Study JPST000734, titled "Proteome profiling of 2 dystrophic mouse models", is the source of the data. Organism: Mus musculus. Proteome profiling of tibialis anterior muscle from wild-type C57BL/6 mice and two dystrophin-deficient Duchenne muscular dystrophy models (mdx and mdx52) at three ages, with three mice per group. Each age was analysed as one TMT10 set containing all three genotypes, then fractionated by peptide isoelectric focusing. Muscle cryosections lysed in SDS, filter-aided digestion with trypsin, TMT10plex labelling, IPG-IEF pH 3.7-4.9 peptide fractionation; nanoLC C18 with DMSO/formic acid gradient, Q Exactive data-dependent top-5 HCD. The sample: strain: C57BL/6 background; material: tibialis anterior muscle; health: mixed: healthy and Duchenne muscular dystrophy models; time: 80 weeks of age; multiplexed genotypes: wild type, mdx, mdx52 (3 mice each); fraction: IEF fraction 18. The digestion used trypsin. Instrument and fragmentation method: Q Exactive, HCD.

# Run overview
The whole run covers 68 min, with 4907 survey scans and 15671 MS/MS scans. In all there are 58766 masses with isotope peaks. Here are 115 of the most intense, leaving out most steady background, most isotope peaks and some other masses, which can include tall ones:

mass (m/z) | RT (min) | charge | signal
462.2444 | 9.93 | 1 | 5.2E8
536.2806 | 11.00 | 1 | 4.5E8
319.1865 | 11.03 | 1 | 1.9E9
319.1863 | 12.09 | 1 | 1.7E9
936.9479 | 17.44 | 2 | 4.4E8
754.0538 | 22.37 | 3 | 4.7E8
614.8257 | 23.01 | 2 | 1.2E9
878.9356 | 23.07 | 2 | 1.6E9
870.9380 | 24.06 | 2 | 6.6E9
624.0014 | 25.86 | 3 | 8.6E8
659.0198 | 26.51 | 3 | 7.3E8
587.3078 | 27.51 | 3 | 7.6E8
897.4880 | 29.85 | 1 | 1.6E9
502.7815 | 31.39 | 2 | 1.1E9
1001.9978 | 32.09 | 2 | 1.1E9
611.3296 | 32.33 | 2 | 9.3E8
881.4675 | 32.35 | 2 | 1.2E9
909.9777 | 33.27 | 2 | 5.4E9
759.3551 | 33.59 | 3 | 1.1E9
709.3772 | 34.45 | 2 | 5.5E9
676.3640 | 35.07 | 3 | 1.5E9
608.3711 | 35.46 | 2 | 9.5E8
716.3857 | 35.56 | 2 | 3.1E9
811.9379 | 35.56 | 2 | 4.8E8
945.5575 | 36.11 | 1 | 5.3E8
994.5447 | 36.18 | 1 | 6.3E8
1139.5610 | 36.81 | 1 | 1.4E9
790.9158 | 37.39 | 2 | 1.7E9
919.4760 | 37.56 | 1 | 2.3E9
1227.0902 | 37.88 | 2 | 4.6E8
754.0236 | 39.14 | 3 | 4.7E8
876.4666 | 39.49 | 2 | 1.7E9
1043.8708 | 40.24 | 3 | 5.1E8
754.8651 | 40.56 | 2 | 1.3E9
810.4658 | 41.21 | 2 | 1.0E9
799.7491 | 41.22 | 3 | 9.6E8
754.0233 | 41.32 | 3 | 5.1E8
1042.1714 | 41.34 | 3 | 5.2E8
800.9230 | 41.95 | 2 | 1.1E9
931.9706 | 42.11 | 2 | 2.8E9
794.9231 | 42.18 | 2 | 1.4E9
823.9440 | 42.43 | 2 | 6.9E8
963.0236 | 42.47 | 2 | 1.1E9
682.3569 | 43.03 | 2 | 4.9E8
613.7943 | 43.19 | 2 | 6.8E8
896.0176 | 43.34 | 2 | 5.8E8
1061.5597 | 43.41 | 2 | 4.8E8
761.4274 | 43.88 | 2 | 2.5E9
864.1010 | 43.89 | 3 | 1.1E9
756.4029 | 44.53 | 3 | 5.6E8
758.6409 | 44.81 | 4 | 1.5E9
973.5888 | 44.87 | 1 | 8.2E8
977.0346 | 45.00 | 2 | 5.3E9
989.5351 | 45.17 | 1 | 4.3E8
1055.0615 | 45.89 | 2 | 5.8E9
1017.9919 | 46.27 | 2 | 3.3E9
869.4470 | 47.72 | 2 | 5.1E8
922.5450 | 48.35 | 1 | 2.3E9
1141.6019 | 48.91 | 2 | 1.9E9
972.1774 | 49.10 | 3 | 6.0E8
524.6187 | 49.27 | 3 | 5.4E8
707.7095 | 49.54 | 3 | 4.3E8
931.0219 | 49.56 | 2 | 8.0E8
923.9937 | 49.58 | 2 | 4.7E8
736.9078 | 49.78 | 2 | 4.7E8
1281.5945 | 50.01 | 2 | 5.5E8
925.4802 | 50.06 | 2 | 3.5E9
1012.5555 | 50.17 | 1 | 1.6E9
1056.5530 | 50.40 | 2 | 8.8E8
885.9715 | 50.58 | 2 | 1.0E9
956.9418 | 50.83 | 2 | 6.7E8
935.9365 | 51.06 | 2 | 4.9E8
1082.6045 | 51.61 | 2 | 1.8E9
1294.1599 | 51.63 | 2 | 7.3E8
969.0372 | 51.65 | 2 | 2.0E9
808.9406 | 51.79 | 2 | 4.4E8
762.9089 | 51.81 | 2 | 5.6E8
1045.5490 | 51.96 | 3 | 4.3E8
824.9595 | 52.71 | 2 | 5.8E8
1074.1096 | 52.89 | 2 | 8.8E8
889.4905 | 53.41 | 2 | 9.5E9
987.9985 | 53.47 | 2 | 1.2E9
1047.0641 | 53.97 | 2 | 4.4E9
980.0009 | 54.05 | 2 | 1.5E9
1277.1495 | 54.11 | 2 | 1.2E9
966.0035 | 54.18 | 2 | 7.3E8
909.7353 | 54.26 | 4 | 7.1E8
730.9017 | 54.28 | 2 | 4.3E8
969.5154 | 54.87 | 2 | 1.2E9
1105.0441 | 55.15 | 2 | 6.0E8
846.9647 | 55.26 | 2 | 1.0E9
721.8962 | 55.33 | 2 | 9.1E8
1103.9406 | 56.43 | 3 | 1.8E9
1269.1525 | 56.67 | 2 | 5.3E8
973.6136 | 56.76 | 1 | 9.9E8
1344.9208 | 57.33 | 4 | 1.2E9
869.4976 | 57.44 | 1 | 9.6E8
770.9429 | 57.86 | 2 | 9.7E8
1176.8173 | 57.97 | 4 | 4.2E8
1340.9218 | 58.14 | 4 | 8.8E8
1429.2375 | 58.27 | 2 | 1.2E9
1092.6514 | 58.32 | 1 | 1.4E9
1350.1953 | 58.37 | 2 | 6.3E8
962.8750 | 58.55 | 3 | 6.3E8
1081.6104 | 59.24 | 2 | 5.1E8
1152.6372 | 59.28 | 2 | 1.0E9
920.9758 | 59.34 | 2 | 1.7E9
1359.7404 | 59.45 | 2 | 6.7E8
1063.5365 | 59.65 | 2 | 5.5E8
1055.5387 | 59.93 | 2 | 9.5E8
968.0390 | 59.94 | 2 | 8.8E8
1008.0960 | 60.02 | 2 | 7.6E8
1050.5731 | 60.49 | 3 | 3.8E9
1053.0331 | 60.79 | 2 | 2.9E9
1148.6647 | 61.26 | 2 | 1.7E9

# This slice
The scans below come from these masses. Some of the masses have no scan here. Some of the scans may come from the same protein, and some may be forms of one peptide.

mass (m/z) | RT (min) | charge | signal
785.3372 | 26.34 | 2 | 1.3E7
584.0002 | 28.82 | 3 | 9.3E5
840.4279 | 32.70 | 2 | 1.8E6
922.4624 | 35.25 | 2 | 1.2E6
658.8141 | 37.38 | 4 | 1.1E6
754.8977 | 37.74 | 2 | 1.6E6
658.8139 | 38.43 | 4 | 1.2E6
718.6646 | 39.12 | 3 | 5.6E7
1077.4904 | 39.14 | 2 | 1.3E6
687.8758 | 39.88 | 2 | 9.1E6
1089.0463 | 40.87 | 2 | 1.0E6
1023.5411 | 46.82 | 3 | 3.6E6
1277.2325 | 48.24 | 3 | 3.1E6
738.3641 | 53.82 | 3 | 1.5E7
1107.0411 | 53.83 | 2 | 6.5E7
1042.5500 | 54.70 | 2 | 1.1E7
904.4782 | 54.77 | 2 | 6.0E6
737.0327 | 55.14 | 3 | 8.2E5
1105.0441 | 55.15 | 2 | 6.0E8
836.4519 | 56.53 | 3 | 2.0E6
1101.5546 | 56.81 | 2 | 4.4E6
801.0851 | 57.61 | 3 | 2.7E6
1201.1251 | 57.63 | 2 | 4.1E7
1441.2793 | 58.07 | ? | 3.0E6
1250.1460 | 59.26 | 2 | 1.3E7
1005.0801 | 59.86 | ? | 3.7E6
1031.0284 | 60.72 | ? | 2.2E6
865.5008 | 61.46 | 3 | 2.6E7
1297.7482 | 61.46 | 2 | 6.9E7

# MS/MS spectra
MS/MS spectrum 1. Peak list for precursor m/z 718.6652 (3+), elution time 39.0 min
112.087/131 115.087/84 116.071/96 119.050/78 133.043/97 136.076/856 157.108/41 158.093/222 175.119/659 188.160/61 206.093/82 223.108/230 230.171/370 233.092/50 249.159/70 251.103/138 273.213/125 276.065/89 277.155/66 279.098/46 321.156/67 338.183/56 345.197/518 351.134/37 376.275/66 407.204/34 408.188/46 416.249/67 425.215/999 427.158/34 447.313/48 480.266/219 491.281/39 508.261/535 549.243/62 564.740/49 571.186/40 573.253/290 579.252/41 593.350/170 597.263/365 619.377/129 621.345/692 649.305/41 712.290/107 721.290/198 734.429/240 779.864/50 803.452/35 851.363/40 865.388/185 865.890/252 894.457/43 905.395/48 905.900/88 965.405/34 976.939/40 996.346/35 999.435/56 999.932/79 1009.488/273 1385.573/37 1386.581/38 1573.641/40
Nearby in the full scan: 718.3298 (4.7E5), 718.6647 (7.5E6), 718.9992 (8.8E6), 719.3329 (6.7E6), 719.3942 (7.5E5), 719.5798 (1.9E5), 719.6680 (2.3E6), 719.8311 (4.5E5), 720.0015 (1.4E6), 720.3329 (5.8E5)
Labelled peaks: y3+ at 425.215; imm. Y at 136.076; b3+ at 621.345; y1+ at 175.119; b2+ at 508.261; b1+ at 345.197; tag ion at 230.171; y5+ at 597.263; y9++ at 573.253; b6+ at 1009.488; b12++ 13C at 865.890; b4+ at 734.429; internal SY-CO at 223.108; y1-NH3+ at 158.093; a2+ at 480.266; b12++ at 865.388; a3+ at 593.350; internal SY at 251.103; imm. R-NH3 at 112.087; y6+ at 712.290; imm. C(cam) at 133.043; internal C[+57.0215]D at 276.065; y14++ 13C at 905.900; internal YL-CO at 249.159; y2-NH3+ at 321.156; internal YL at 277.155; internal DYNR at 549.243; y2+ at 338.183; internal SY-H2O at 233.092; y9-NH3++ at 564.740; y14++ at 905.395; internal DY at 279.098; y3-NH3+ at 408.188; b5+ at 894.457; y1-H2O+ at 157.108; y5-H2O+ at 579.252; y7-NH3+ at 851.363; y3-H2O+ at 407.204; y8-NH3+ at 965.405
Best candidate: [+229.1629]-DYLLC[+57.0215]DYNRDGDSYR [99%]
Source protein: F-actin-capping protein subunit beta (Capzb, P47757)

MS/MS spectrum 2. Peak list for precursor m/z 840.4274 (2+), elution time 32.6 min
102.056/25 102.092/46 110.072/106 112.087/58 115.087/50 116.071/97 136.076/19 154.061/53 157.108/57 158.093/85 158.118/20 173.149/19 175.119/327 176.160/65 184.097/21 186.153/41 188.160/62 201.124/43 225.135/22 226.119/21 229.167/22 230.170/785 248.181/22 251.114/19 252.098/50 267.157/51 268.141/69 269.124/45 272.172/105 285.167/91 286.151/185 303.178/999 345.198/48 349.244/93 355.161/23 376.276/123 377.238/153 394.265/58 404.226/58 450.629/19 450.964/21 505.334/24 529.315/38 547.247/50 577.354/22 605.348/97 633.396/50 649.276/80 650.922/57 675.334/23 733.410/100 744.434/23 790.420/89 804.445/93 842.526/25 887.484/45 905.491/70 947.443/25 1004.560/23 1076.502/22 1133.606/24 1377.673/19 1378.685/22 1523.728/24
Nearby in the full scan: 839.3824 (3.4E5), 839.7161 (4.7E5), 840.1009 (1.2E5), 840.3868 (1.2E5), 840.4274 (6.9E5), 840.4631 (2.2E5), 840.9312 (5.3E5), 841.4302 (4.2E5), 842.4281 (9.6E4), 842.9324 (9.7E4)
Labelled peaks: y2+ at 303.178; tag ion at 230.170; y1+ at 175.119; y2-NH3+ at 286.151; b1+ at 377.238; b3+ at 733.410; b2+ at 605.348; b4+ at 804.445; a1+ at 349.244; y2-H2O+ at 285.167; y1-NH3+ at 158.093; b5+ at 905.491; imm. R-NH3 at 112.087; y1-H2O+ at 157.108; y4+ at 547.247; b5-H2O+ at 887.484; internal TV at 201.124; y8+ at 947.443; imm. E at 102.056; b7+ at 1133.606; b6+ at 1004.560; a2+ at 577.354; b9+ 13C at 1378.685; b9+ at 1377.673
Best candidate: [+229.1629]-FK[+100.0160]QATVEEDQR [90%]
Source protein: Titin (Ttn, A2ASS6)

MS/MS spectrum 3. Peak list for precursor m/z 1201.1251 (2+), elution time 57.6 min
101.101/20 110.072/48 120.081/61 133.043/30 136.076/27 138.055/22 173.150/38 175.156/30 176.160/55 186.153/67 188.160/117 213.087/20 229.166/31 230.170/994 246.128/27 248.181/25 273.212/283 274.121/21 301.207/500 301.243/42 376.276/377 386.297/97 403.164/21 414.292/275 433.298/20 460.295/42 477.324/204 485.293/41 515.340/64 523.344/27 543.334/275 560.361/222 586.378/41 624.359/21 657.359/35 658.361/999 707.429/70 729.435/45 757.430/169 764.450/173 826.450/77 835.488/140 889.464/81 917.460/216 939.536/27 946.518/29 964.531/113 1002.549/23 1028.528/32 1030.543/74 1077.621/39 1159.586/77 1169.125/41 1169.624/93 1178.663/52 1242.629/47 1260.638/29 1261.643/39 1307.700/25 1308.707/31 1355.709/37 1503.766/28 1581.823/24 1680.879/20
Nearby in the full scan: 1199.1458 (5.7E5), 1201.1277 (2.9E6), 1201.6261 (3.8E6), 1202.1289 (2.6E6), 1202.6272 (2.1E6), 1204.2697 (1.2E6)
Labelled peaks: b4+ at 658.361; tag ion at 230.170; b1+ at 301.207; y1+ at 376.276; a1+ at 273.212; b2+ at 414.292; b3+ at 543.334; y3-CH4SO+ at 560.361; b6+ at 917.460; y2+ at 477.324; y5-CH4SO+ at 764.450; b5+ at 757.430; y6-CH4SO+ at 835.488; y7-CH4SO+ at 964.531; a2+ at 386.297; parent-CH4SO++ 13C at 1169.624; a6+ at 889.464; b8+ at 1159.586; b7+ at 1030.543; y4-CH4SO+ at 707.429; a3+ at 515.340; imm. F at 120.081; y9-CH4SO+ at 1178.663; b9-H2O+ at 1242.629; a5+ at 729.435; y2-NH3+ at 460.295; parent-CH4SO++ at 1169.125; y8-CH4SO+ at 1077.621; b9+ 13C at 1261.643; b10-H2O+ at 1355.709; y7+ at 1028.528; y10-CH4SO+ 13C at 1308.707; imm. C(cam) at 133.043; b9+ at 1260.638; internal C[+57.0215]I-CO at 246.128; y10-CH4SO+ at 1307.700; a7+ at 1002.549; y3+ at 624.359; internal C[+57.0215]IE at 403.164; internal C[+57.0215]I at 274.121
Best candidate: [+229.1629]-ALEDVC[+57.0215]IETIEAGFM[+15.9949]TK[+229.1629] [99%]
Source protein: Isocitrate dehydrogenase [NADP] cytoplasmic (Idh1, O88844)

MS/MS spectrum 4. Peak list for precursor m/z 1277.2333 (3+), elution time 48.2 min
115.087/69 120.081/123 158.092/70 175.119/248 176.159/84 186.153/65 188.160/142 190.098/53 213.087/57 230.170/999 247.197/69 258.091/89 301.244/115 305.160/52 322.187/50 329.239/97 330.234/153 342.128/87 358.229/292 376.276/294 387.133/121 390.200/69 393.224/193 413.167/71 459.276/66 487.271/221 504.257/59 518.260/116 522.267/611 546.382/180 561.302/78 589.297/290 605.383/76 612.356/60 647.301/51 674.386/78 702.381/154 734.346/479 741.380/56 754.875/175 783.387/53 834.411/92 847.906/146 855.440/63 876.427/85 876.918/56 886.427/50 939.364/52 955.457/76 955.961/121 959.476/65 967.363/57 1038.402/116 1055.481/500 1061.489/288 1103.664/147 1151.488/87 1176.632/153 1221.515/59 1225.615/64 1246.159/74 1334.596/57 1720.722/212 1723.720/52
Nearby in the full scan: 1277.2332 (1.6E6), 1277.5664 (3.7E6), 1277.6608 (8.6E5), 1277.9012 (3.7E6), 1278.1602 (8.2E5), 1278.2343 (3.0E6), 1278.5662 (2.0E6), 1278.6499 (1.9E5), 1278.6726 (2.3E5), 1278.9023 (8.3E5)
Labelled peaks: tag ion at 230.170; y4+ at 522.267; b14++ at 1055.481; y6+ at 734.346; b1+ at 358.229; y9+ at 1061.489; y1+ at 175.119; b2+ at 487.271; y14+ at 1720.722; y3+ at 393.224; b8++ at 754.875; a1+ at 330.234; b10++ at 847.906; imm. F at 120.081; internal PC[+57.0215]E at 387.133; b6+ at 1038.402; internal PC[+57.0215] at 258.091; internal EPD at 342.128; b7+ at 1151.488; internal PDEA at 413.167; y1-NH3+ at 158.092; a2+ at 459.276; y4-H2O+ at 504.257; y10+ at 1221.515; b5+ at 967.363; internal DP at 213.087; y11+ at 1334.596; b9++ at 783.387; y2-NH3+ at 305.160; a5+ at 939.364; b3+ at 647.301; y2+ at 322.187
Best candidate: [+229.1629]-QEC[+57.0215]C[+57.0215]C[+57.0215]ALK[+229.1629]GEGWGDPC[+57.0215]ELC[+57.0215]PTEPDEAFR [99%]
Source protein: Fibrillin-1 (Fbn1, Q61554)

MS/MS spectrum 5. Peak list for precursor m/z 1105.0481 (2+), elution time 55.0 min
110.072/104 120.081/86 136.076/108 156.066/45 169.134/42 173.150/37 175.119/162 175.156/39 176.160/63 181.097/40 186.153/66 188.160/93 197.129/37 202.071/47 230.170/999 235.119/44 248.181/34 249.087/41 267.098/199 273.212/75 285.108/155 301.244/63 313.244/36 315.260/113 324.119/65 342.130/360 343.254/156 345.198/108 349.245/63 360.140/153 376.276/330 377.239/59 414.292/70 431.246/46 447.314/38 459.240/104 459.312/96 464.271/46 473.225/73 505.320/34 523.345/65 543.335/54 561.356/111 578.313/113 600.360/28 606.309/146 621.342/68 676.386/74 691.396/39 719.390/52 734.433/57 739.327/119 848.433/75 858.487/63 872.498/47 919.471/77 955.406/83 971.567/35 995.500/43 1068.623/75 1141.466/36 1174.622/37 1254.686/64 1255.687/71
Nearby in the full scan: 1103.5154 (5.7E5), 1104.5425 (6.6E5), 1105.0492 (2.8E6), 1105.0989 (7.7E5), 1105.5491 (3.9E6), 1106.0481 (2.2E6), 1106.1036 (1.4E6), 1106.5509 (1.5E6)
Labelled peaks: tag ion at 230.170; y1+ at 175.119; b4+ at 739.327; imm. F at 120.081; b6+ at 955.406; y9+ at 1068.623; y11+ 13C at 1255.687; y11+ at 1254.686; a1+ at 349.245; b1+ at 377.239; y7+ at 872.498; b2+ at 464.271; b8+ at 1141.466; y8+ at 971.567
Best candidate: [+229.1629]-FSC[+57.0215]DTDGEPVPTVTWLR [90%]
Source protein: Titin (Ttn, A2ASS6)
Likely co-fragmented peptide: [+229.1629]-IAEGFGDAALIM[+15.9949]VDNAK[+229.1629] [z=2] - y1+ at 376.276; b2+ at 414.292; y2+ at 447.314; b3+ at 543.335; y3+ at 561.356; b4+ at 600.360; y4+ at 676.386; b7+ at 919.471

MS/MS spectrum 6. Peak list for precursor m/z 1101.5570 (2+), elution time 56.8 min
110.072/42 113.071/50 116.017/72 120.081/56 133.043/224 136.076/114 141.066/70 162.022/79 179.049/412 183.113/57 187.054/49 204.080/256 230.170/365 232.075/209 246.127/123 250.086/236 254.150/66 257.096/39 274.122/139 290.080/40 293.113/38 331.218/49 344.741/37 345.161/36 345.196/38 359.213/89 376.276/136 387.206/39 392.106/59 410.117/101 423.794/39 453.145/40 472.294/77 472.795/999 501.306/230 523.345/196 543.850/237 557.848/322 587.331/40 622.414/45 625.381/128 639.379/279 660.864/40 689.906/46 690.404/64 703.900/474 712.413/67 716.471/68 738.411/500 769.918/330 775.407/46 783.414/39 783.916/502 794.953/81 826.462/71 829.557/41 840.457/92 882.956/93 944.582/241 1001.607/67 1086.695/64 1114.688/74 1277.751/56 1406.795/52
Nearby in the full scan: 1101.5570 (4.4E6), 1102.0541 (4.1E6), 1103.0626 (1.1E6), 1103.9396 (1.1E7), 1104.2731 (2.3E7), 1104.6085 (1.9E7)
Labelled peaks: b9++ at 783.916; b8++ at 703.900; y1+ at 179.049; tag ion at 230.170; b7++ at 639.379; b4+ at 944.582; y2+ at 250.086; imm. C(cam) at 133.043; y2-H2O+ at 232.075; imm. Y at 136.076; y3+ at 410.117; b10++ at 840.457; b1+ at 359.213; b6+ at 1114.688; b2+ at 716.471; b5+ at 1001.607; a6+ at 1086.695; y3-H2O+ at 392.106; b7+ at 1277.751; b8+ at 1406.795; a1+ at 331.218; b9-NH3++ at 775.407; b3+ at 829.557; internal YEC[+57.0215] at 453.145; internal C[+57.0215]IL at 387.206; internal LC[+57.0215]A at 345.161
Best candidate: [+229.1629]-EK[+229.1629]LDGLYEC[+57.0215]ILC[+57.0215]AC[+57.0215] [99%]
Source protein: Succinate dehydrogenase [ubiquinone] iron-sulfur subunit, mitochondrial (Sdhb, Q9CQA3)

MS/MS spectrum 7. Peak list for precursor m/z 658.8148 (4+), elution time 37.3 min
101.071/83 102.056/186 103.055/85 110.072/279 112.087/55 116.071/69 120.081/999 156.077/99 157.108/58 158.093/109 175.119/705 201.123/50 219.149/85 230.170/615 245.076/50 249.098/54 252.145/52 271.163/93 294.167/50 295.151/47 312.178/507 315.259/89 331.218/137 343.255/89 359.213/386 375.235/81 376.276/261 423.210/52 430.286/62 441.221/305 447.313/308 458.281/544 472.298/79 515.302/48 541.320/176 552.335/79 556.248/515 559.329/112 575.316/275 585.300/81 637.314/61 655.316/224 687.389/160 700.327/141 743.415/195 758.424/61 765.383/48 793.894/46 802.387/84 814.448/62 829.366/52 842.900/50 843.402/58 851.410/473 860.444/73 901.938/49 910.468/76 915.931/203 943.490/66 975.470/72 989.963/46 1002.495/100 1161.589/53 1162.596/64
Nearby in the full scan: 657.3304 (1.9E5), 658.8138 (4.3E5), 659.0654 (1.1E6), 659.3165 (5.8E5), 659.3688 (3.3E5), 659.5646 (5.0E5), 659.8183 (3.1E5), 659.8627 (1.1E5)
Labelled peaks: imm. F at 120.081; y1+ at 175.119; tag ion at 230.170; b2+ at 458.281; y4+ at 556.248; y2+ at 312.178; b13++ at 851.410; b1+ at 359.213; y3+ at 441.221; imm. H at 110.072; y5+ at 655.316; b14++ at 915.931; imm. E at 102.056; b3-H2O+ at 541.320; b4+ at 687.389; b10-NH3++ at 700.327; a1+ at 331.218; b3+ at 559.329; y1-NH3+ at 158.093; b7+ at 1002.495; y6+ at 802.387; imm. Q at 101.071; a2+ at 430.286; b9++ at 637.314; b5+ at 758.424; y1-H2O+ at 157.108; b13-NH3++ 13C at 843.402; imm. R-NH3 at 112.087; y3-H2O+ at 423.210; internal VT at 201.123; b13-NH3++ at 842.900; internal ED at 245.076; y2-H2O+ at 294.167; b11++ at 765.383; y2-NH3+ at 295.151; b12++ at 793.894
Best candidate: [+229.1629]-EVTQAEDDRE[+14.0157]LGDEFVDEHR [75%]
Source protein: Fibronectin type III and SPRY domain-containing protein 2 (Fsd2, Q8BZ52), if the peptide is right

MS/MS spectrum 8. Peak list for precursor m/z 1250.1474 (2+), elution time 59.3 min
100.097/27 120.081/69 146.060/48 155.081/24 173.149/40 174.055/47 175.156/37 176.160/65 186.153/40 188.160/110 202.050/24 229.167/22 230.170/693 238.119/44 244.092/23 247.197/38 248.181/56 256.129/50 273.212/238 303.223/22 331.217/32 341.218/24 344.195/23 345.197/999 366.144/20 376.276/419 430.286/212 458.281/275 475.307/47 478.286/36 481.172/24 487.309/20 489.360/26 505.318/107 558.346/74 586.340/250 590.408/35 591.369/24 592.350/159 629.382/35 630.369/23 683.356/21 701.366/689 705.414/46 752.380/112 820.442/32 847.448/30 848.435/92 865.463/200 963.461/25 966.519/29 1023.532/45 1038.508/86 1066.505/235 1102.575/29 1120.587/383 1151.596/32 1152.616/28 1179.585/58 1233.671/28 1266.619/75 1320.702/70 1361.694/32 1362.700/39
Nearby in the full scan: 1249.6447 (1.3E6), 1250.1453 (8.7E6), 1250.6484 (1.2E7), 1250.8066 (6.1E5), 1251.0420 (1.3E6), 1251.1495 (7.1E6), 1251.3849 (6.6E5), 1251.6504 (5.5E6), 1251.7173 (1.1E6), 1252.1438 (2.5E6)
Labelled peaks: b1+ at 345.197; tag ion at 230.170; b4+ at 701.366; y1+ at 376.276; y8+ at 1120.587; b2+ at 458.281; b3+ at 586.340; b6+ at 1066.505; a2+ at 430.286; y5+ at 865.463; y3+ at 592.350; y4+ at 752.380; y2+ at 505.318; b5+ at 848.435; a6+ at 1038.508; b8+ at 1266.619; a3+ at 558.346; y10+ at 1320.702; imm. F at 120.081; b7+ at 1179.585; internal PGT at 256.129; y7+ at 1023.532; internal PGT-H2O at 238.119; b9-H2O+ 13C at 1362.700; a5+ at 820.442; b9-H2O+ at 1361.694; a7+ at 1151.596; y5-H2O+ at 847.448; y6+ at 966.519; y8-H2O+ at 1102.575; y9+ at 1233.671; internal DFW[+31.9898] at 481.172; internal PG at 155.081; internal QD at 244.092; b4-H2O+ at 683.356; internal FW[+31.9898] at 366.144; y2-H2O+ at 487.309
Best candidate: [+229.1629]-DIQDFW[+31.9898]ISLPGTLC[+57.0215]SEK[+229.1629] [90%]
Source protein: Glypican-1 (Gpc1, Q9QZF2)

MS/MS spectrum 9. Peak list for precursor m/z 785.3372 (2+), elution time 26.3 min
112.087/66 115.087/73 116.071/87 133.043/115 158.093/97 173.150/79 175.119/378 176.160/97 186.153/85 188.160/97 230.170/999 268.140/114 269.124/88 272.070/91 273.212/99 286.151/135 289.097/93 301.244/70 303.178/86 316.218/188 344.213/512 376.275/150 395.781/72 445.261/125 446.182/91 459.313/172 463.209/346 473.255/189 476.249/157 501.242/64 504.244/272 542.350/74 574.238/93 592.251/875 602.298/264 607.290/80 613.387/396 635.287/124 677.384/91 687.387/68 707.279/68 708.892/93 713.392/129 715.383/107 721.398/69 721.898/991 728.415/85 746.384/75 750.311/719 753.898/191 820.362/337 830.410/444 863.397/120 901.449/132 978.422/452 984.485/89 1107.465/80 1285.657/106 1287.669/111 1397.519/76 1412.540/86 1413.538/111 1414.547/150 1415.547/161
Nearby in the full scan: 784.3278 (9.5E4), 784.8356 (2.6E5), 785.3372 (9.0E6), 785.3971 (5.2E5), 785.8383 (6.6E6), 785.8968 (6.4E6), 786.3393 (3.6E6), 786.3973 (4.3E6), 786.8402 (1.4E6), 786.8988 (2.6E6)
Labelled peaks: tag ion at 230.170; y4+ at 592.251; b4+ at 750.311; b1+ at 344.213; b6+ at 978.422; y1+ at 175.119; y3+ at 463.209; y6+ at 820.362; b2+ at 504.244; a1+ at 316.218; a2+ at 476.249; y2-NH3+ at 286.151; b3+ at 635.287; b5+ at 863.397; imm. C(cam) at 133.043; y1-NH3+ at 158.093; y4-H2O+ at 574.238; internal C[+57.0215]Q at 289.097; y3-NH3+ at 446.182; y2+ at 303.178; a3+ at 607.290; b7+ at 1107.465; y5+ at 707.279; imm. R-NH3 at 112.087
Best candidate: [+229.1629]-NC[+57.0215]MDIDEC[+57.0215]QR [99%]
Source protein: Fibrillin-1 (Fbn1, Q61554)
Likely co-fragmented peptide: [+229.1629]-NEELDAM[+15.9949]M[+15.9949]K[+229.1629] [z=2] - y1+ at 376.275; b2+ at 473.255; b3+ at 602.298; b4+ at 715.383; b5+ at 830.410; b6+ at 901.449

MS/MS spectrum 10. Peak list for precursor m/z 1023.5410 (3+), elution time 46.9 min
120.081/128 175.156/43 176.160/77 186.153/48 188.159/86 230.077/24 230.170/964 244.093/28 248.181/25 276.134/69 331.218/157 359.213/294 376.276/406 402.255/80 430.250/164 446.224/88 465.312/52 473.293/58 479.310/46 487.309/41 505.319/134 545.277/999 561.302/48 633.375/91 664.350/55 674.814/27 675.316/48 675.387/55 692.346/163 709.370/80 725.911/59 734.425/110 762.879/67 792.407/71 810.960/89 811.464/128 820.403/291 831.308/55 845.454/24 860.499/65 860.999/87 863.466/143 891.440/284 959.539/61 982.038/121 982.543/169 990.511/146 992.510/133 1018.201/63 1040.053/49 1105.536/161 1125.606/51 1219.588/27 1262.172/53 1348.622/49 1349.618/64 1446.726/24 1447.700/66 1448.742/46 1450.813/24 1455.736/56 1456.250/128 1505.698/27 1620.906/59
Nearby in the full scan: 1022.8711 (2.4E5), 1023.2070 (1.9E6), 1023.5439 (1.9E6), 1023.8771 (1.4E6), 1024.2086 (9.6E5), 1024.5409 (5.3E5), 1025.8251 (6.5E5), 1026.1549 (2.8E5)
Labelled peaks: b3+ at 545.277; tag ion at 230.170; y1+ at 376.276; b1+ at 359.213; b5+ at 820.403; b6+ at 891.440; y13++ 13C at 982.543; b2+ at 430.250; b4+ at 692.346; b8+ at 1105.536; a1+ at 331.218; b7+ at 990.511; y5+ at 863.466; y2+ at 505.319; y6+ at 992.510; imm. F at 120.081; y10++ 13C at 811.464; y13++ at 982.038; y4+ at 734.425; y3+ at 633.375; y10++ at 810.960; y11++ 13C at 860.999; a2+ at 402.255; a5+ at 792.407; internal FQ at 276.134; b11+ at 1447.700; y11++ at 860.499; b10+ 13C at 1349.618; y8++ at 725.911; a4+ at 664.350; y7++ at 675.387; y18++ at 1262.172; b10+ at 1348.622; y2-H2O+ at 487.309; internal NE at 244.093; b9+ at 1219.588; y5-H2O+ at 845.454; internal DN at 230.077; y8+ at 1450.813
Best candidate: [+229.1629]-EADFQAVDNEVGLTK[+229.1629]EETQEK[+229.1629] selected as M+1 [99%]
Source protein: STE20-like serine/threonine-protein kinase (Slk, O54988)

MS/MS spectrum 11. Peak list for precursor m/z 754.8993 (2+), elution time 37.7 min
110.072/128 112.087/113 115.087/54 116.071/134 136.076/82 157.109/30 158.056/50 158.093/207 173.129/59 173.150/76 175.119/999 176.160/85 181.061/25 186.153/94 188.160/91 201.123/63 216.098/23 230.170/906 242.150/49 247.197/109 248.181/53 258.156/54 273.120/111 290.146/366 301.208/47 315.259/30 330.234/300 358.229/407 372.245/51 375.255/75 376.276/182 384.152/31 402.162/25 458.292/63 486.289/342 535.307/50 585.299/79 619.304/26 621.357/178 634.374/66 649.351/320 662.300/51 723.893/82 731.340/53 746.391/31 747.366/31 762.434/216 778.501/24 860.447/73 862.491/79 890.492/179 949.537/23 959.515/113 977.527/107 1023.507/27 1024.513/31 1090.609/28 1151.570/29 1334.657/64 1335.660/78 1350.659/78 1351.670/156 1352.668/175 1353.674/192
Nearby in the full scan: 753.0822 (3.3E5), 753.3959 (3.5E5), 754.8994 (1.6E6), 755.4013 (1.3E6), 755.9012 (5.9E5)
Labelled peaks: y1+ at 175.119; tag ion at 230.170; b1+ at 358.229; y2+ at 290.146; b2+ at 486.289; b3+ at 649.351; a1+ at 330.234; b4+ at 762.434; y1-NH3+ at 158.093; b5+ at 890.492; a3+ at 621.357; b6-H2O+ at 959.515; imm. R-NH3 at 112.087; y2-NH3+ at 273.120; b6+ at 977.527; imm. Y at 136.076; y7+ at 860.447; a2+ at 458.292; internal SI at 201.123; internal SI-CO at 173.129; internal LQ at 242.150; y8+ 13C at 1024.513; parent-NH3++ at 746.391; y6+ at 747.366; y1-H2O+ at 157.109; y9+ at 1151.570; b7+ at 1090.609; y8+ at 1023.507; y5+ at 619.304; y3-NH3+ at 402.162; internal QS at 216.098
Best candidate: [+229.1629]-QQYLQSIEDR [99%]
Source protein: Succinate dehydrogenase [ubiquinone] iron-sulfur subunit, mitochondrial (Sdhb, Q9CQA3)

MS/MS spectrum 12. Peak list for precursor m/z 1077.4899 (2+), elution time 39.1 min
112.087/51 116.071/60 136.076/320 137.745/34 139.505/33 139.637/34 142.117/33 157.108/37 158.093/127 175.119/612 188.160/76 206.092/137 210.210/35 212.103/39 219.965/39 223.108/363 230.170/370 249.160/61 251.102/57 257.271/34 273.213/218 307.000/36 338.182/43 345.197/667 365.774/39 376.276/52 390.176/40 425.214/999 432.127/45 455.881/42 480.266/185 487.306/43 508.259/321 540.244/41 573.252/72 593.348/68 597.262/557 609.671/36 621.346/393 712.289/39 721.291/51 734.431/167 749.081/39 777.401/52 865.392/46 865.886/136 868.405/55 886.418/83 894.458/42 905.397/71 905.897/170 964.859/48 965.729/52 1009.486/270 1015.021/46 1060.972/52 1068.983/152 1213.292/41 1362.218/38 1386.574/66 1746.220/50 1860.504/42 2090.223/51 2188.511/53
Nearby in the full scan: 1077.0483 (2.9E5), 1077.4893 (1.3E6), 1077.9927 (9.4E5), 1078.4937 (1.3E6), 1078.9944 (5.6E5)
The same neutral mass as scan 1, in a different charge state and at about the same time. The peaks in common include that scan's b12++, y1+, y2+, y3+, y5+, y6+, y9++ and y14++.
Labelled peaks: y3+ at 425.214; b1+ at 345.197; y1+ at 175.119; y5+ at 597.262; b3+ at 621.346; tag ion at 230.170; internal SY-CO at 223.108; b2+ at 508.259; imm. Y at 136.076; b6+ at 1009.486; a2+ at 480.266; b4+ at 734.431; parent-NH3++ at 1068.983; y1-NH3+ at 158.093; y9++ at 573.252; y14++ at 905.397; a3+ at 593.348; internal SY at 251.102; imm. R-NH3 at 112.087; b12++ at 865.392; y2+ at 338.182; b5+ at 894.458; y4+ at 540.244; y6+ at 712.289; y1-H2O+ at 157.108
Best candidate: [+229.1629]-DYLLC[+57.0215]DYNRDGDSYR [99%]
Source protein: F-actin-capping protein subunit beta (Capzb, P47757)

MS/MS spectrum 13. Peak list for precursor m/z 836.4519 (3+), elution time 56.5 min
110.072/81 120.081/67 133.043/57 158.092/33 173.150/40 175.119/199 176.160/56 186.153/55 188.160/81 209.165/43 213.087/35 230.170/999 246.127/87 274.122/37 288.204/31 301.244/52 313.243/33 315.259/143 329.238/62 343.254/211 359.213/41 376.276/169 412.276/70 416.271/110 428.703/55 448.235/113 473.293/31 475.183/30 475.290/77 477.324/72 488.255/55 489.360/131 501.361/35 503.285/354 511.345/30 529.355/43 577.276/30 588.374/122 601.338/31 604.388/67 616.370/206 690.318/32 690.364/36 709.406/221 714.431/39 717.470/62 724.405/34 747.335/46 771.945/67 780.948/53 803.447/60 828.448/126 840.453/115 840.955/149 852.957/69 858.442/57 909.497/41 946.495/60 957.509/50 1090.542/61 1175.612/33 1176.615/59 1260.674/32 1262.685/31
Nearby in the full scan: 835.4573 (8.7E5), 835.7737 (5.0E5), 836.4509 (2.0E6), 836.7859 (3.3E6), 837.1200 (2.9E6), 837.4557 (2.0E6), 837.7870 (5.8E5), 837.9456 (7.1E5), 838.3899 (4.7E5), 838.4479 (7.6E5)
Labelled peaks: tag ion at 230.170; b2+ at 503.285; y9++ at 709.406; b1+ at 343.254; b3+ at 616.370; y1+ at 175.119; y11++ 13C at 840.955; a1+ at 315.259; b5+ at 828.448; a3+ at 588.374; y11++ at 840.453; y3+ at 448.235; internal C[+57.0215]L-CO at 246.127; a2+ at 475.290; b10++ at 852.957; imm. F at 120.081; b7+ at 1090.542; y13++ at 946.495; y6+ at 803.447; imm. C(cam) at 133.043; b6-H2O+ at 957.509; b11++ at 909.497; internal C[+57.0215]L at 274.122; y5+ at 690.364; internal PD at 213.087; b8++ at 724.405; y1-NH3+ at 158.092; y2+ at 288.204; internal DK[+229.1629] at 473.293; internal PDFD at 475.183; y4+ at 577.276
Best candidate: [+229.1629]-LC[+57.0215]LPDFDK[+229.1629]QELLEC[+57.0215]IR [99%]
Source protein: Branched-chain-amino-acid aminotransferase, mitochondrial (Bcat2, O35855)

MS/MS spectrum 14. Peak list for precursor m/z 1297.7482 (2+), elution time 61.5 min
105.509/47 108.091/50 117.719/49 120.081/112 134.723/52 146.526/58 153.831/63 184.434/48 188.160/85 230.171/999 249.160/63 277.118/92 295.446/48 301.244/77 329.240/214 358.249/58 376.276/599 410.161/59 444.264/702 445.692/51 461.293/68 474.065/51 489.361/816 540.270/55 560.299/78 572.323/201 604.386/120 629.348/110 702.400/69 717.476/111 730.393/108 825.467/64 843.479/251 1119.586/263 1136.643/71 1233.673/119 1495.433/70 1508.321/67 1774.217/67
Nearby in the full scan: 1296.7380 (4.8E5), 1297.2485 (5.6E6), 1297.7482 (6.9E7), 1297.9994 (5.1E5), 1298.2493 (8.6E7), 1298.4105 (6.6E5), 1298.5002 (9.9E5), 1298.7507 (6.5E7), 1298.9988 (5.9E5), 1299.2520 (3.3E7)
Labelled peaks: tag ion at 230.171; y2+ at 489.361; b2+ at 444.264; y1+ at 376.276; b8+ at 1119.586; b6+ at 843.479; b1+ at 329.240; b3+ at 572.323; y3+ at 604.386; imm. F at 120.081; y4+ at 717.476; b4+ at 629.348; b5+ at 730.393; internal FE at 277.118; a1+ at 301.244; y8+ at 1136.643; a5+ at 702.400; b6-H2O+ at 825.467
Best candidate: [+229.1629]-VDQGTLFELILAANYLDIK[+229.1629] [99%]
Source protein: S-phase kinase-associated protein 1 (Skp1, Q9WTX5)

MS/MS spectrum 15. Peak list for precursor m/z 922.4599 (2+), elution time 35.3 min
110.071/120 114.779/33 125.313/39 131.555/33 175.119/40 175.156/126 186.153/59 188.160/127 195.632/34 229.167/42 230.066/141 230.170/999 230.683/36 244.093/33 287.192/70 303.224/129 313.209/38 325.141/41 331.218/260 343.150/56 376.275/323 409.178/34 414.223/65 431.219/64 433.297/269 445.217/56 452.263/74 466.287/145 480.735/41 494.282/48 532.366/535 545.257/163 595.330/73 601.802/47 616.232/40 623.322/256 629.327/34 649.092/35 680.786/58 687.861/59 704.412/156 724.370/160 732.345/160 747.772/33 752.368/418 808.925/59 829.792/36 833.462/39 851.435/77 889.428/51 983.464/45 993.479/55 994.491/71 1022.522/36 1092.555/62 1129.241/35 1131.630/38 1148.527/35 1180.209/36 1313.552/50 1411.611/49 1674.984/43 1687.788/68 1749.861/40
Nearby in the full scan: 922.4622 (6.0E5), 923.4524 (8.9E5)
Labelled peaks: tag ion at 230.170; y3+ at 532.366; b4+ at 752.368; y1+ at 376.275; y2+ at 433.297; b1+ at 331.218; b3+ at 623.322; a4+ at 724.370; y5+ at 704.412; a2+ at 466.287; a1+ at 303.224; b5+ at 851.435; a3+ at 595.330; y8+ at 1092.555; y7+ at 993.479; b10+ at 1411.611; b2+ at 494.282; y6+ at 833.462
Best candidate: [+229.1629]-TYEEVC[+57.0215]EGDVGK[+229.1629] [99%]
Source protein: E3 ubiquitin-protein ligase HERC2 (Herc2, Q4U2R1)

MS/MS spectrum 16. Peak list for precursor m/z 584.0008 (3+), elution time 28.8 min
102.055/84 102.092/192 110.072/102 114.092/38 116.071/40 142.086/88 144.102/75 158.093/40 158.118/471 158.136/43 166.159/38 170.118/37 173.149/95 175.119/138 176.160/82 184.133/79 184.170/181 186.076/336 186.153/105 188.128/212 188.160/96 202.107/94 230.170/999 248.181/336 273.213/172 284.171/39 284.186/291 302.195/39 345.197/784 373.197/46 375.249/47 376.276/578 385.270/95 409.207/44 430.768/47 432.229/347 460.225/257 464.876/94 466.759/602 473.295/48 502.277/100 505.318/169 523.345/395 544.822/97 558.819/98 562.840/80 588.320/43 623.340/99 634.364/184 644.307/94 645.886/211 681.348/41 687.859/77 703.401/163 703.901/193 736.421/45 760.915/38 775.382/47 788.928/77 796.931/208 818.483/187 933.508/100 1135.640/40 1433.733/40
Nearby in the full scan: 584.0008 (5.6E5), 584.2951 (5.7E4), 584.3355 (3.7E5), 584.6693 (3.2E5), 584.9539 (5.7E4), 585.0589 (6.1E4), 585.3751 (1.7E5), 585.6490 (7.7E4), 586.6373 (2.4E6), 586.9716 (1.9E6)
Labelled peaks: tag ion at 230.170; b1+ at 345.197; b4++ at 466.759; y1+ at 376.276; a2+ at 432.229; b2+ at 460.225; y7++ at 645.886; y8++ 13C at 703.901; y5+ at 818.483; y3+ at 634.364; y2+ at 505.318; y8++ at 703.401; b5++ at 502.277; y6+ at 933.508; b7++ at 623.340; b6++ at 558.819; imm. E at 102.055; b8++ at 687.859; internal DK[+229.1629]D at 588.320
Best candidate: [+229.1629]-DDK[+229.1629]DAIEEK[+229.1629] [99%]
Source protein: Lon protease homolog, mitochondrial (Lonp1, Q8CGK3)

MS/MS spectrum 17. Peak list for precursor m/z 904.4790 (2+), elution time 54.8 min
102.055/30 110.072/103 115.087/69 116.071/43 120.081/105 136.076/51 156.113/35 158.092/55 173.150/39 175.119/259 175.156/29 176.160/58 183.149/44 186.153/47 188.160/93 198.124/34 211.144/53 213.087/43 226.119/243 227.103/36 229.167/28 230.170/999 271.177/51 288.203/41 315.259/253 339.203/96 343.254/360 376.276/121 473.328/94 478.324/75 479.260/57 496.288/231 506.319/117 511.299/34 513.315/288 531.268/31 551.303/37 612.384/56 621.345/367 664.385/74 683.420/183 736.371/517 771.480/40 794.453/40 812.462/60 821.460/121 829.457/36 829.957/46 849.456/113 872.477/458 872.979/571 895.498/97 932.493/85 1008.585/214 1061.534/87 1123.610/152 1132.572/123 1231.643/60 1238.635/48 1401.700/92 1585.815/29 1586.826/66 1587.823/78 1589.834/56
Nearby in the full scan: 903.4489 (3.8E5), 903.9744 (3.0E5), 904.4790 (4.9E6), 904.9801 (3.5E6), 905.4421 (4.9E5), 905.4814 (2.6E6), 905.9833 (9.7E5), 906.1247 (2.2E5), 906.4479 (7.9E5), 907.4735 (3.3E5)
Labelled peaks: tag ion at 230.170; parent-CH4SO++ 13C at 872.979; b4+ at 736.371; parent-CH4SO++ at 872.477; b3+ at 621.345; b1+ at 343.254; y4+ at 513.315; y1+ at 175.119; a1+ at 315.259; y4-NH3+ at 496.288; y9-CH4SO+ at 1008.585; y6+ at 683.420; y10-CH4SO+ at 1123.610; b8-CH4SO+ at 1132.572; a5+ at 821.460; b2+ at 506.319; b5+ at 849.456; y8-CH4SO+ at 895.498; internal PQL at 339.203; y12-CH4SO+ at 1401.700; b7-CH4SO+ at 1061.534; b6-CH4SO+ at 932.493; a2+ at 478.324; b9-CH4SO+ at 1231.643; y7+ at 812.462; y5+ at 612.384; y1-NH3+ at 158.092; y2-NH3+ at 271.177; imm. Y at 136.076; y11-CH4SO+ at 1238.635; y2+ at 288.203; y7-H2O+ at 794.453; imm. E at 102.055
Best candidate: [+229.1629]-LYDDIM[+15.9949]EAVPQLR [99%]
Source protein: Probable proline--tRNA ligase, mitochondrial (Pars2, Q8CFI5)

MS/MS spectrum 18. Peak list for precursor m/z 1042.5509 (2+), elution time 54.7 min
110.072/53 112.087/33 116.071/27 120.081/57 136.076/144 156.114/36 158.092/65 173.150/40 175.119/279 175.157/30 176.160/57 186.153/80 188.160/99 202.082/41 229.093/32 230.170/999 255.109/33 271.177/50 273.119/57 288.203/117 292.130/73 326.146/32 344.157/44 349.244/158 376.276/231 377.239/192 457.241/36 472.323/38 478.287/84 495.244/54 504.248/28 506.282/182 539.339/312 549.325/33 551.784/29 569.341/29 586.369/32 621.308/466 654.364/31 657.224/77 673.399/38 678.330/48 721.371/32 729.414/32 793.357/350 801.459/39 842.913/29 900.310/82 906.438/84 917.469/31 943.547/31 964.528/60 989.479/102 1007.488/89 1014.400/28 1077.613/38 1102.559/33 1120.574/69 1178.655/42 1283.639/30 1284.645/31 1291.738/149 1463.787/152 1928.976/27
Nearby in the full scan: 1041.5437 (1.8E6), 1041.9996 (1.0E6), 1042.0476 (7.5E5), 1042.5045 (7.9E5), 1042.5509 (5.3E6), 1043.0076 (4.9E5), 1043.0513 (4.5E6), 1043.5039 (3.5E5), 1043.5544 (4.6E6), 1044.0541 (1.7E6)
Labelled peaks: tag ion at 230.170; b3+ at 621.308; b5+ at 793.357; y1+ at 175.119; b1+ at 377.239; b2+ at 506.282; a1+ at 349.244; y13+ at 1463.787; y11+ at 1291.738; imm. Y at 136.076; y2+ at 288.203; b7-H2O+ at 989.479; b7+ at 1007.488; a2+ at 478.287; b6+ at 906.438; internal YQ at 292.130; b8+ at 1120.574; y1-NH3+ at 158.092; y8+ at 964.528; internal SNA at 273.119; imm. F at 120.081; y2-NH3+ at 271.177; b4+ at 678.330; y10+ at 1178.655; internal SN at 202.082; y7+ at 801.459; y4+ at 472.323; y6+ at 673.399; y9+ at 1077.613; internal SNA-H2O at 255.109; imm. R-NH3 at 112.087; b8-H2O+ at 1102.559; y5+ at 586.369; b9+ 13C at 1284.645; b9+ at 1283.639; y5-NH3+ at 569.341
Best candidate: [+229.1629]-FEDGDLTLYQSNAILR [99%]
Source protein: Glutathione S-transferase P 1 (Gstp1, P19157) (or a close relative)

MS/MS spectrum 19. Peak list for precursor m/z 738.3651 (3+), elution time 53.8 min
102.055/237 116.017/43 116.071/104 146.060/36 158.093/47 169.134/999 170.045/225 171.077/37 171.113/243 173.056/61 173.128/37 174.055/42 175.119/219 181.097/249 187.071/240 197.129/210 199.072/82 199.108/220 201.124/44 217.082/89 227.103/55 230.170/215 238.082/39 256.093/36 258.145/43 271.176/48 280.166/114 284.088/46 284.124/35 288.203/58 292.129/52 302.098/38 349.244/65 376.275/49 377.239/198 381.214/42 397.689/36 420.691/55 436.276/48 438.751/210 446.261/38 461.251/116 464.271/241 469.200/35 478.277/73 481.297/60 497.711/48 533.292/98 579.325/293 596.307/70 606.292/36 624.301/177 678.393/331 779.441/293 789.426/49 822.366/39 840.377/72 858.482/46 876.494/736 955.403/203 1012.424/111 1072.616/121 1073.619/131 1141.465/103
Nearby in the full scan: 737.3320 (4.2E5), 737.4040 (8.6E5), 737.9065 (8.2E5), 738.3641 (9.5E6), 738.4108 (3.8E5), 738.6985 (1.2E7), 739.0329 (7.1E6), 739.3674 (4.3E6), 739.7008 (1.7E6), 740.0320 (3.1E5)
Compared with scan 5, this peptide measures about 3.99 Da heavier. Shared peaks include that scan's b1+, b2+, b6+, b8+ and y1+. Moved by the same mass: scan 5's y7+ to 876.494, y9+ to 1072.616.
Labelled peaks: internal PV-CO at 169.134; y7+ at 876.494; y5+ at 678.393; y4+ at 579.325; y6+ at 779.441; internal PT-H2O at 181.097; internal PT-CO at 171.113; b2+ at 464.271; internal GE at 187.071; imm. E at 102.055; internal PT at 199.108; y1+ at 175.119; tag ion at 230.170; internal PV at 197.129; y7++ at 438.751; b6+ at 955.403; b1+ at 377.239; b3+ at 624.301; y9+ 13C at 1073.619; y9+ at 1072.616; y3-NH3+ at 461.251; b7+ at 1012.424; b8+ at 1141.465; internal DT at 217.082; internal DT-H2O at 199.072; y3+ at 478.277; b5+ at 840.377; a3+ at 596.307; a1+ at 349.244; internal DG at 173.056; y2+ at 288.203; internal EP at 227.103; internal TW[+3.9949] at 292.129; a2+ at 436.276; y2-NH3+ at 271.176; y1-NH3+ at 158.093; y7-H2O+ at 858.482; internal DGE-H2O at 284.088; internal TV at 201.124; b5-H2O+ at 822.366; b2-H2O+ at 446.261; internal DGE at 302.098; internal TV-CO at 173.128; b3-H2O+ at 606.292; internal GEP at 284.124
Best candidate: [+229.1629]-FSC[+57.0215]DTDGEPVPTVTW[+3.9949]LR [90%]
Source protein: Titin (Ttn, A2ASS6)

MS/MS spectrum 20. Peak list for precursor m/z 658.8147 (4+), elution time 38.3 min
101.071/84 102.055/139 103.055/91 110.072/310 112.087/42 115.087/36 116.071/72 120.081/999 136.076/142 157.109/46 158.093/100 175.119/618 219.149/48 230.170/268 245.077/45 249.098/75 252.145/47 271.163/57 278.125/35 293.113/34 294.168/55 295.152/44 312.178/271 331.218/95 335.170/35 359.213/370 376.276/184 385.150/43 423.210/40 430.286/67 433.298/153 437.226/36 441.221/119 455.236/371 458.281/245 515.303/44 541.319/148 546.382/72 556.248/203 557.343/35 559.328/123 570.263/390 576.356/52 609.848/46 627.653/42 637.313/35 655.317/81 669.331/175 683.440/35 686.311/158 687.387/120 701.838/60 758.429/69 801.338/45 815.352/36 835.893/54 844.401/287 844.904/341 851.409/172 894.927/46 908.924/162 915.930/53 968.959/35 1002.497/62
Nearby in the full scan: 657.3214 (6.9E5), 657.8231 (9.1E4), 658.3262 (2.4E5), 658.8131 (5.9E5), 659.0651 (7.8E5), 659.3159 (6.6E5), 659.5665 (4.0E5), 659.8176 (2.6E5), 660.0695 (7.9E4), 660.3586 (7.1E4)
Labelled peaks: imm. F at 120.081; y1+ at 175.119; y4+ at 570.263; y3+ at 455.236; b1+ at 359.213; b13++ 13C at 844.904; imm. H at 110.072; b13++ at 844.401; y2+ at 312.178; tag ion at 230.170; b2+ at 458.281; y5+ at 669.331; b14++ at 908.924; b3-H2O+ at 541.319; imm. E at 102.055; b3+ at 559.328; b4+ at 687.387; y1-NH3+ at 158.093; a1+ at 331.218; imm. Q at 101.071; b5+ at 758.429; a2+ at 430.286; b7+ at 1002.497; b10++ at 701.838; y2-H2O+ at 294.168; b13-NH3++ at 835.893; y1-H2O+ at 157.109; internal ED at 245.077; y2-NH3+ at 295.152; imm. R-NH3 at 112.087; y3-H2O+ at 437.226; b9++ at 637.313; y5++ at 335.170
Best candidate: [+229.1629]-EVTQAEDDRELGDEFVDE[+14.0157]HR [50%]; alternatively [+229.1629]-EVTQAEDDRELGDEFVD[+14.0157]EHR [15%]; alternatively [+229.1629]-EVTQAEDDRELGDE[+14.0157]FVDEHR [15%]
Localization is not certain.
Source protein: Fibronectin type III and SPRY domain-containing protein 2 (Fsd2, Q8BZ52), if the peptide is right

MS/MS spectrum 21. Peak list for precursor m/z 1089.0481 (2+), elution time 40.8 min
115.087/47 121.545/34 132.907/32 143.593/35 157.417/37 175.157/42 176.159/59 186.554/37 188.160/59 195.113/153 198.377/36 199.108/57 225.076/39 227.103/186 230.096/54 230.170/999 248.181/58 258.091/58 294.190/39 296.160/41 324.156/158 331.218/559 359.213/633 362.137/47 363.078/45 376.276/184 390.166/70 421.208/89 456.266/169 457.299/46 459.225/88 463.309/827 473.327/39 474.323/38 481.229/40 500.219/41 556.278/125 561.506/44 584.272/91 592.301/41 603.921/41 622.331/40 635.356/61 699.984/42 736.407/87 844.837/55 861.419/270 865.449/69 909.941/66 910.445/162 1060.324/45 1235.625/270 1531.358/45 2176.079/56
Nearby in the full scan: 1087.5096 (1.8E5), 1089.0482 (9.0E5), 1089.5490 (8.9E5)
Labelled peaks: tag ion at 230.170; y2+ at 463.309; b1+ at 359.213; a1+ at 331.218; y13++ at 861.419; y9+ at 1235.625; internal PE at 227.103; y1+ at 376.276; b2+ at 456.266; internal PPE at 324.156; internal PP at 195.113; internal PPPEY at 584.272; internal PPPE at 421.208; y5+ at 736.407; internal PEY at 390.166; y6+ at 865.449; y14++ at 909.941; y4+ at 635.356; internal PC[+57.0215] at 258.091; internal PE-CO at 199.108; internal PC[+57.0215]-CO at 230.096; internal PC[+57.0215]IE at 500.219
Best candidate: [+229.1629]-EPPPEYPC[+57.0215]IETGDSK[+229.1629] [99%]
Source protein: Protein N-terminal glutamine amidohydrolase (Ntaq1, Q80WB5)

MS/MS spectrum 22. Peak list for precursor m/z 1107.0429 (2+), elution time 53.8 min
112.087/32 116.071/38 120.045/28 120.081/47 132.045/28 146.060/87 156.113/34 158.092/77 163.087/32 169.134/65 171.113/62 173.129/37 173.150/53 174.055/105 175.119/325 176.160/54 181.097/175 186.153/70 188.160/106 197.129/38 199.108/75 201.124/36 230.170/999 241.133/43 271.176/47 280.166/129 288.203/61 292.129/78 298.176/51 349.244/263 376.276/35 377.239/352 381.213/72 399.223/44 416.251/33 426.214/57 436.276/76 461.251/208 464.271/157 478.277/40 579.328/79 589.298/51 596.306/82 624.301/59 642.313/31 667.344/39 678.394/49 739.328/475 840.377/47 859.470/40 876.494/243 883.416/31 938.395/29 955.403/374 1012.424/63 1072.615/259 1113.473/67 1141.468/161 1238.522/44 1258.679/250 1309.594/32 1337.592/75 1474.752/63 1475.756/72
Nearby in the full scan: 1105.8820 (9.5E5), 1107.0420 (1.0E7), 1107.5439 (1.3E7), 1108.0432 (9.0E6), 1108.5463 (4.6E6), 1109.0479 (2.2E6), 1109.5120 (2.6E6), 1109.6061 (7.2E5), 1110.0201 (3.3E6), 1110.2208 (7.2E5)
The same neutral mass as scan 19, in a different charge state and at about the same time. The peaks in common include that scan's b8+, y1+, y2+, y3+, y4+, y5+, y7+ and y9+.
Labelled peaks: tag ion at 230.170; b4+ at 739.328; b6+ at 955.403; b1+ at 377.239; y1+ at 175.119; a1+ at 349.244; y9+ at 1072.615; y11+ at 1258.679; y7+ at 876.494; y3-NH3+ at 461.251; internal PT-H2O at 181.097; b8+ at 1141.468; b2+ at 464.271; internal VPT-H2O at 280.166; a3+ at 596.306; y4+ at 579.328; internal TW[+3.9949] at 292.129; y1-NH3+ at 158.092; a2+ at 436.276; b10+ at 1337.592; internal PT at 199.108; y13+ 13C at 1475.756; a8+ at 1113.473; internal PV-CO at 169.134; y13+ at 1474.752; b7+ at 1012.424; internal PT-CO at 171.113; y2+ at 288.203; b3+ at 624.301; internal VPT at 298.176; internal PTVTW[+3.9949] at 589.298; y5+ at 678.394; b5+ at 840.377; y2-NH3+ at 271.176; imm. F at 120.081; internal PTVT at 399.223; b9+ at 1238.522; y7-NH3+ at 859.470; y3+ at 478.277; internal PV at 197.129; internal TV-CO at 173.129; internal TV at 201.124; imm. R-NH3 at 112.087; a10+ at 1309.594
Best candidate: [+229.1629]-FSC[+57.0215]DTDGEPVPTVTW[+3.9949]LR [90%]
Source protein: Titin (Ttn, A2ASS6)

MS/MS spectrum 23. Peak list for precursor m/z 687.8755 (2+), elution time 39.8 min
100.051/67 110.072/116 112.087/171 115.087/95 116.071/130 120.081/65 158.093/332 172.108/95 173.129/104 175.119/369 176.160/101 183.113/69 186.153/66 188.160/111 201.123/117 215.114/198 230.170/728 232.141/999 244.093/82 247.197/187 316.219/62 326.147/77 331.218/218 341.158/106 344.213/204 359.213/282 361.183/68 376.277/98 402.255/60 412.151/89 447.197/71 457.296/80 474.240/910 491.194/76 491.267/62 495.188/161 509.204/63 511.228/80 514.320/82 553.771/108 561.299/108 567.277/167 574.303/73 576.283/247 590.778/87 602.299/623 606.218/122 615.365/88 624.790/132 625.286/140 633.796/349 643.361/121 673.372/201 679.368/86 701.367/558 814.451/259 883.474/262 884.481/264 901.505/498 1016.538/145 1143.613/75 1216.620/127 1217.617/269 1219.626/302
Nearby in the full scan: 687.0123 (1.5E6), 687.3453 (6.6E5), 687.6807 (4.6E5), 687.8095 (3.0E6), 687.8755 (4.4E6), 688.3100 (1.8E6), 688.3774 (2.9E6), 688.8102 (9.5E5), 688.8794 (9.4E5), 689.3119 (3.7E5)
Labelled peaks: y2+ at 232.141; b2+ at 474.240; tag ion at 230.170; b3+ at 602.299; b4+ at 701.367; y8+ at 901.505; y1+ at 175.119; y1-NH3+ at 158.093; b1+ at 359.213; y8-NH3+ at 884.481; b6-H2O+ at 883.474; b5+ at 814.451; a1+ at 331.218; a4+ at 673.372; y2-NH3+ at 215.114; imm. R-NH3 at 112.087; y9+ at 1016.538; internal LS at 201.123; y5+ at 561.299; internal LS-CO at 173.129; parent-NH3++ at 679.368; internal DQ at 244.093; b8+ at 1143.613; a3+ at 574.303; internal LS-H2O at 183.113; y3+ at 361.183
Best candidate: [+229.1629]-EDQVLSLEGR [99%]
Source protein: Probable proline--tRNA ligase, mitochondrial (Pars2, Q8CFI5)

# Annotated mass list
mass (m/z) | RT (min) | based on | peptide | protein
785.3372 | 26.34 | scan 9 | [+229.1629]-NC[+57.0215]MDIDEC[+57.0215]QR | Fbn1
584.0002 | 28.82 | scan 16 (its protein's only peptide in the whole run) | [+229.1629]-DDK[+229.1629]DAIEEK[+229.1629] | Lonp1 (rests on one peptide)
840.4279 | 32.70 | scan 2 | [+229.1629]-FK[+100.0160]QATVEEDQR | Ttn
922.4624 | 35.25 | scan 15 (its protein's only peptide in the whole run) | [+229.1629]-TYEEVC[+57.0215]EGDVGK[+229.1629] | Herc2 (rests on one peptide)
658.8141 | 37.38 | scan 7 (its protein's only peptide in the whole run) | [+229.1629]-EVTQAEDDRE[+14.0157]LGDEFVDEHR (uncertain) | Fsd2, if the peptide is right (rests on one peptide)
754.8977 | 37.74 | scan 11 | [+229.1629]-QQYLQSIEDR | Sdhb
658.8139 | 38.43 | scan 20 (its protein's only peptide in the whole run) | [+229.1629]-EVTQAEDDRELGDEFVDE[+14.0157]HR (uncertain) | Fsd2, if the peptide is right (rests on one peptide)
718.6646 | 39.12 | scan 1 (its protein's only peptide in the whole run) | [+229.1629]-DYLLC[+57.0215]DYNRDGDSYR | Capzb (rests on one peptide)
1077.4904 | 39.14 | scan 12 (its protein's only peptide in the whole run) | [+229.1629]-DYLLC[+57.0215]DYNRDGDSYR | Capzb (rests on one peptide)
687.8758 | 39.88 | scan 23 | [+229.1629]-EDQVLSLEGR | Pars2
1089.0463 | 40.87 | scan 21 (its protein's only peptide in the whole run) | [+229.1629]-EPPPEYPC[+57.0215]IETGDSK[+229.1629] | Ntaq1 (rests on one peptide)
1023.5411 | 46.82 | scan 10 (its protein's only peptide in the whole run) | [+229.1629]-EADFQAVDNEVGLTK[+229.1629]EETQEK[+229.1629] selected as M+1 | Slk (rests on one peptide)
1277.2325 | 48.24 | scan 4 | [+229.1629]-QEC[+57.0215]C[+57.0215]C[+57.0215]ALK[+229.1629]GEGWGDPC[+57.0215]ELC[+57.0215]PTEPDEAFR | Fbn1
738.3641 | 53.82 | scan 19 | [+229.1629]-FSC[+57.0215]DTDGEPVPTVTW[+3.9949]LR | Ttn
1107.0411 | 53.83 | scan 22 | [+229.1629]-FSC[+57.0215]DTDGEPVPTVTW[+3.9949]LR | Ttn
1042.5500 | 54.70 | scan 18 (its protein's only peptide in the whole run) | [+229.1629]-FEDGDLTLYQSNAILR | Gstp1 (or a close relative) (rests on one peptide)
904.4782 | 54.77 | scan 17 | [+229.1629]-LYDDIM[+15.9949]EAVPQLR | Pars2
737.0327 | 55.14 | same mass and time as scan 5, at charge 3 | [+229.1629]-FSC[+57.0215]DTDGEPVPTVTWLR | Ttn
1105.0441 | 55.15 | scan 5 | [+229.1629]-FSC[+57.0215]DTDGEPVPTVTWLR | Ttn
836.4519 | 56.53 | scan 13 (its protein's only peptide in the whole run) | [+229.1629]-LC[+57.0215]LPDFDK[+229.1629]QELLEC[+57.0215]IR | Bcat2 (rests on one peptide)
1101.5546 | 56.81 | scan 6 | [+229.1629]-EK[+229.1629]LDGLYEC[+57.0215]ILC[+57.0215]AC[+57.0215] | Sdhb
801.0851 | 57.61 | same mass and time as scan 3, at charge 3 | [+229.1629]-ALEDVC[+57.0215]IETIEAGFM[+15.9949]TK[+229.1629] | Idh1
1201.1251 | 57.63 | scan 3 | [+229.1629]-ALEDVC[+57.0215]IETIEAGFM[+15.9949]TK[+229.1629] | Idh1
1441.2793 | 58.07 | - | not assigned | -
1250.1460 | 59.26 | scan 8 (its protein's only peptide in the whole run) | [+229.1629]-DIQDFW[+31.9898]ISLPGTLC[+57.0215]SEK[+229.1629] | Gpc1 (rests on one peptide)
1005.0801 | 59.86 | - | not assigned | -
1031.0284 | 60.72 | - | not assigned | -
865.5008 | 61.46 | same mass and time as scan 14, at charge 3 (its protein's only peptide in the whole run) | [+229.1629]-VDQGTLFELILAANYLDIK[+229.1629] | Skp1 (rests on one peptide)
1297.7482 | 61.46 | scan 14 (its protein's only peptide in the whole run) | [+229.1629]-VDQGTLFELILAANYLDIK[+229.1629] | Skp1 (rests on one peptide)

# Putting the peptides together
- Scans 2, 5, 19 and 22: 2 peptides of Titin (Ttn, A2ASS6). These scans cover residues 33768-33778 and 34369-34385 of its 35213 residues.
- Scans 4 and 9: 2 peptides of Fibrillin-1 (Fbn1, Q61554). These scans cover residues 1112-1121 and 2083-2110 of its 2873 residues.
- Scans 6 and 11: 2 peptides of Succinate dehydrogenase [ubiquinone] iron-sulfur subunit, mitochondrial (Sdhb, Q9CQA3). These scans cover residues 170-193 of its 282 residues.
- Scans 17 and 23: 2 peptides of Probable proline--tRNA ligase, mitochondrial (Pars2, Q8CFI5). These scans cover residues 53-62 and 393-405 of its 475 residues.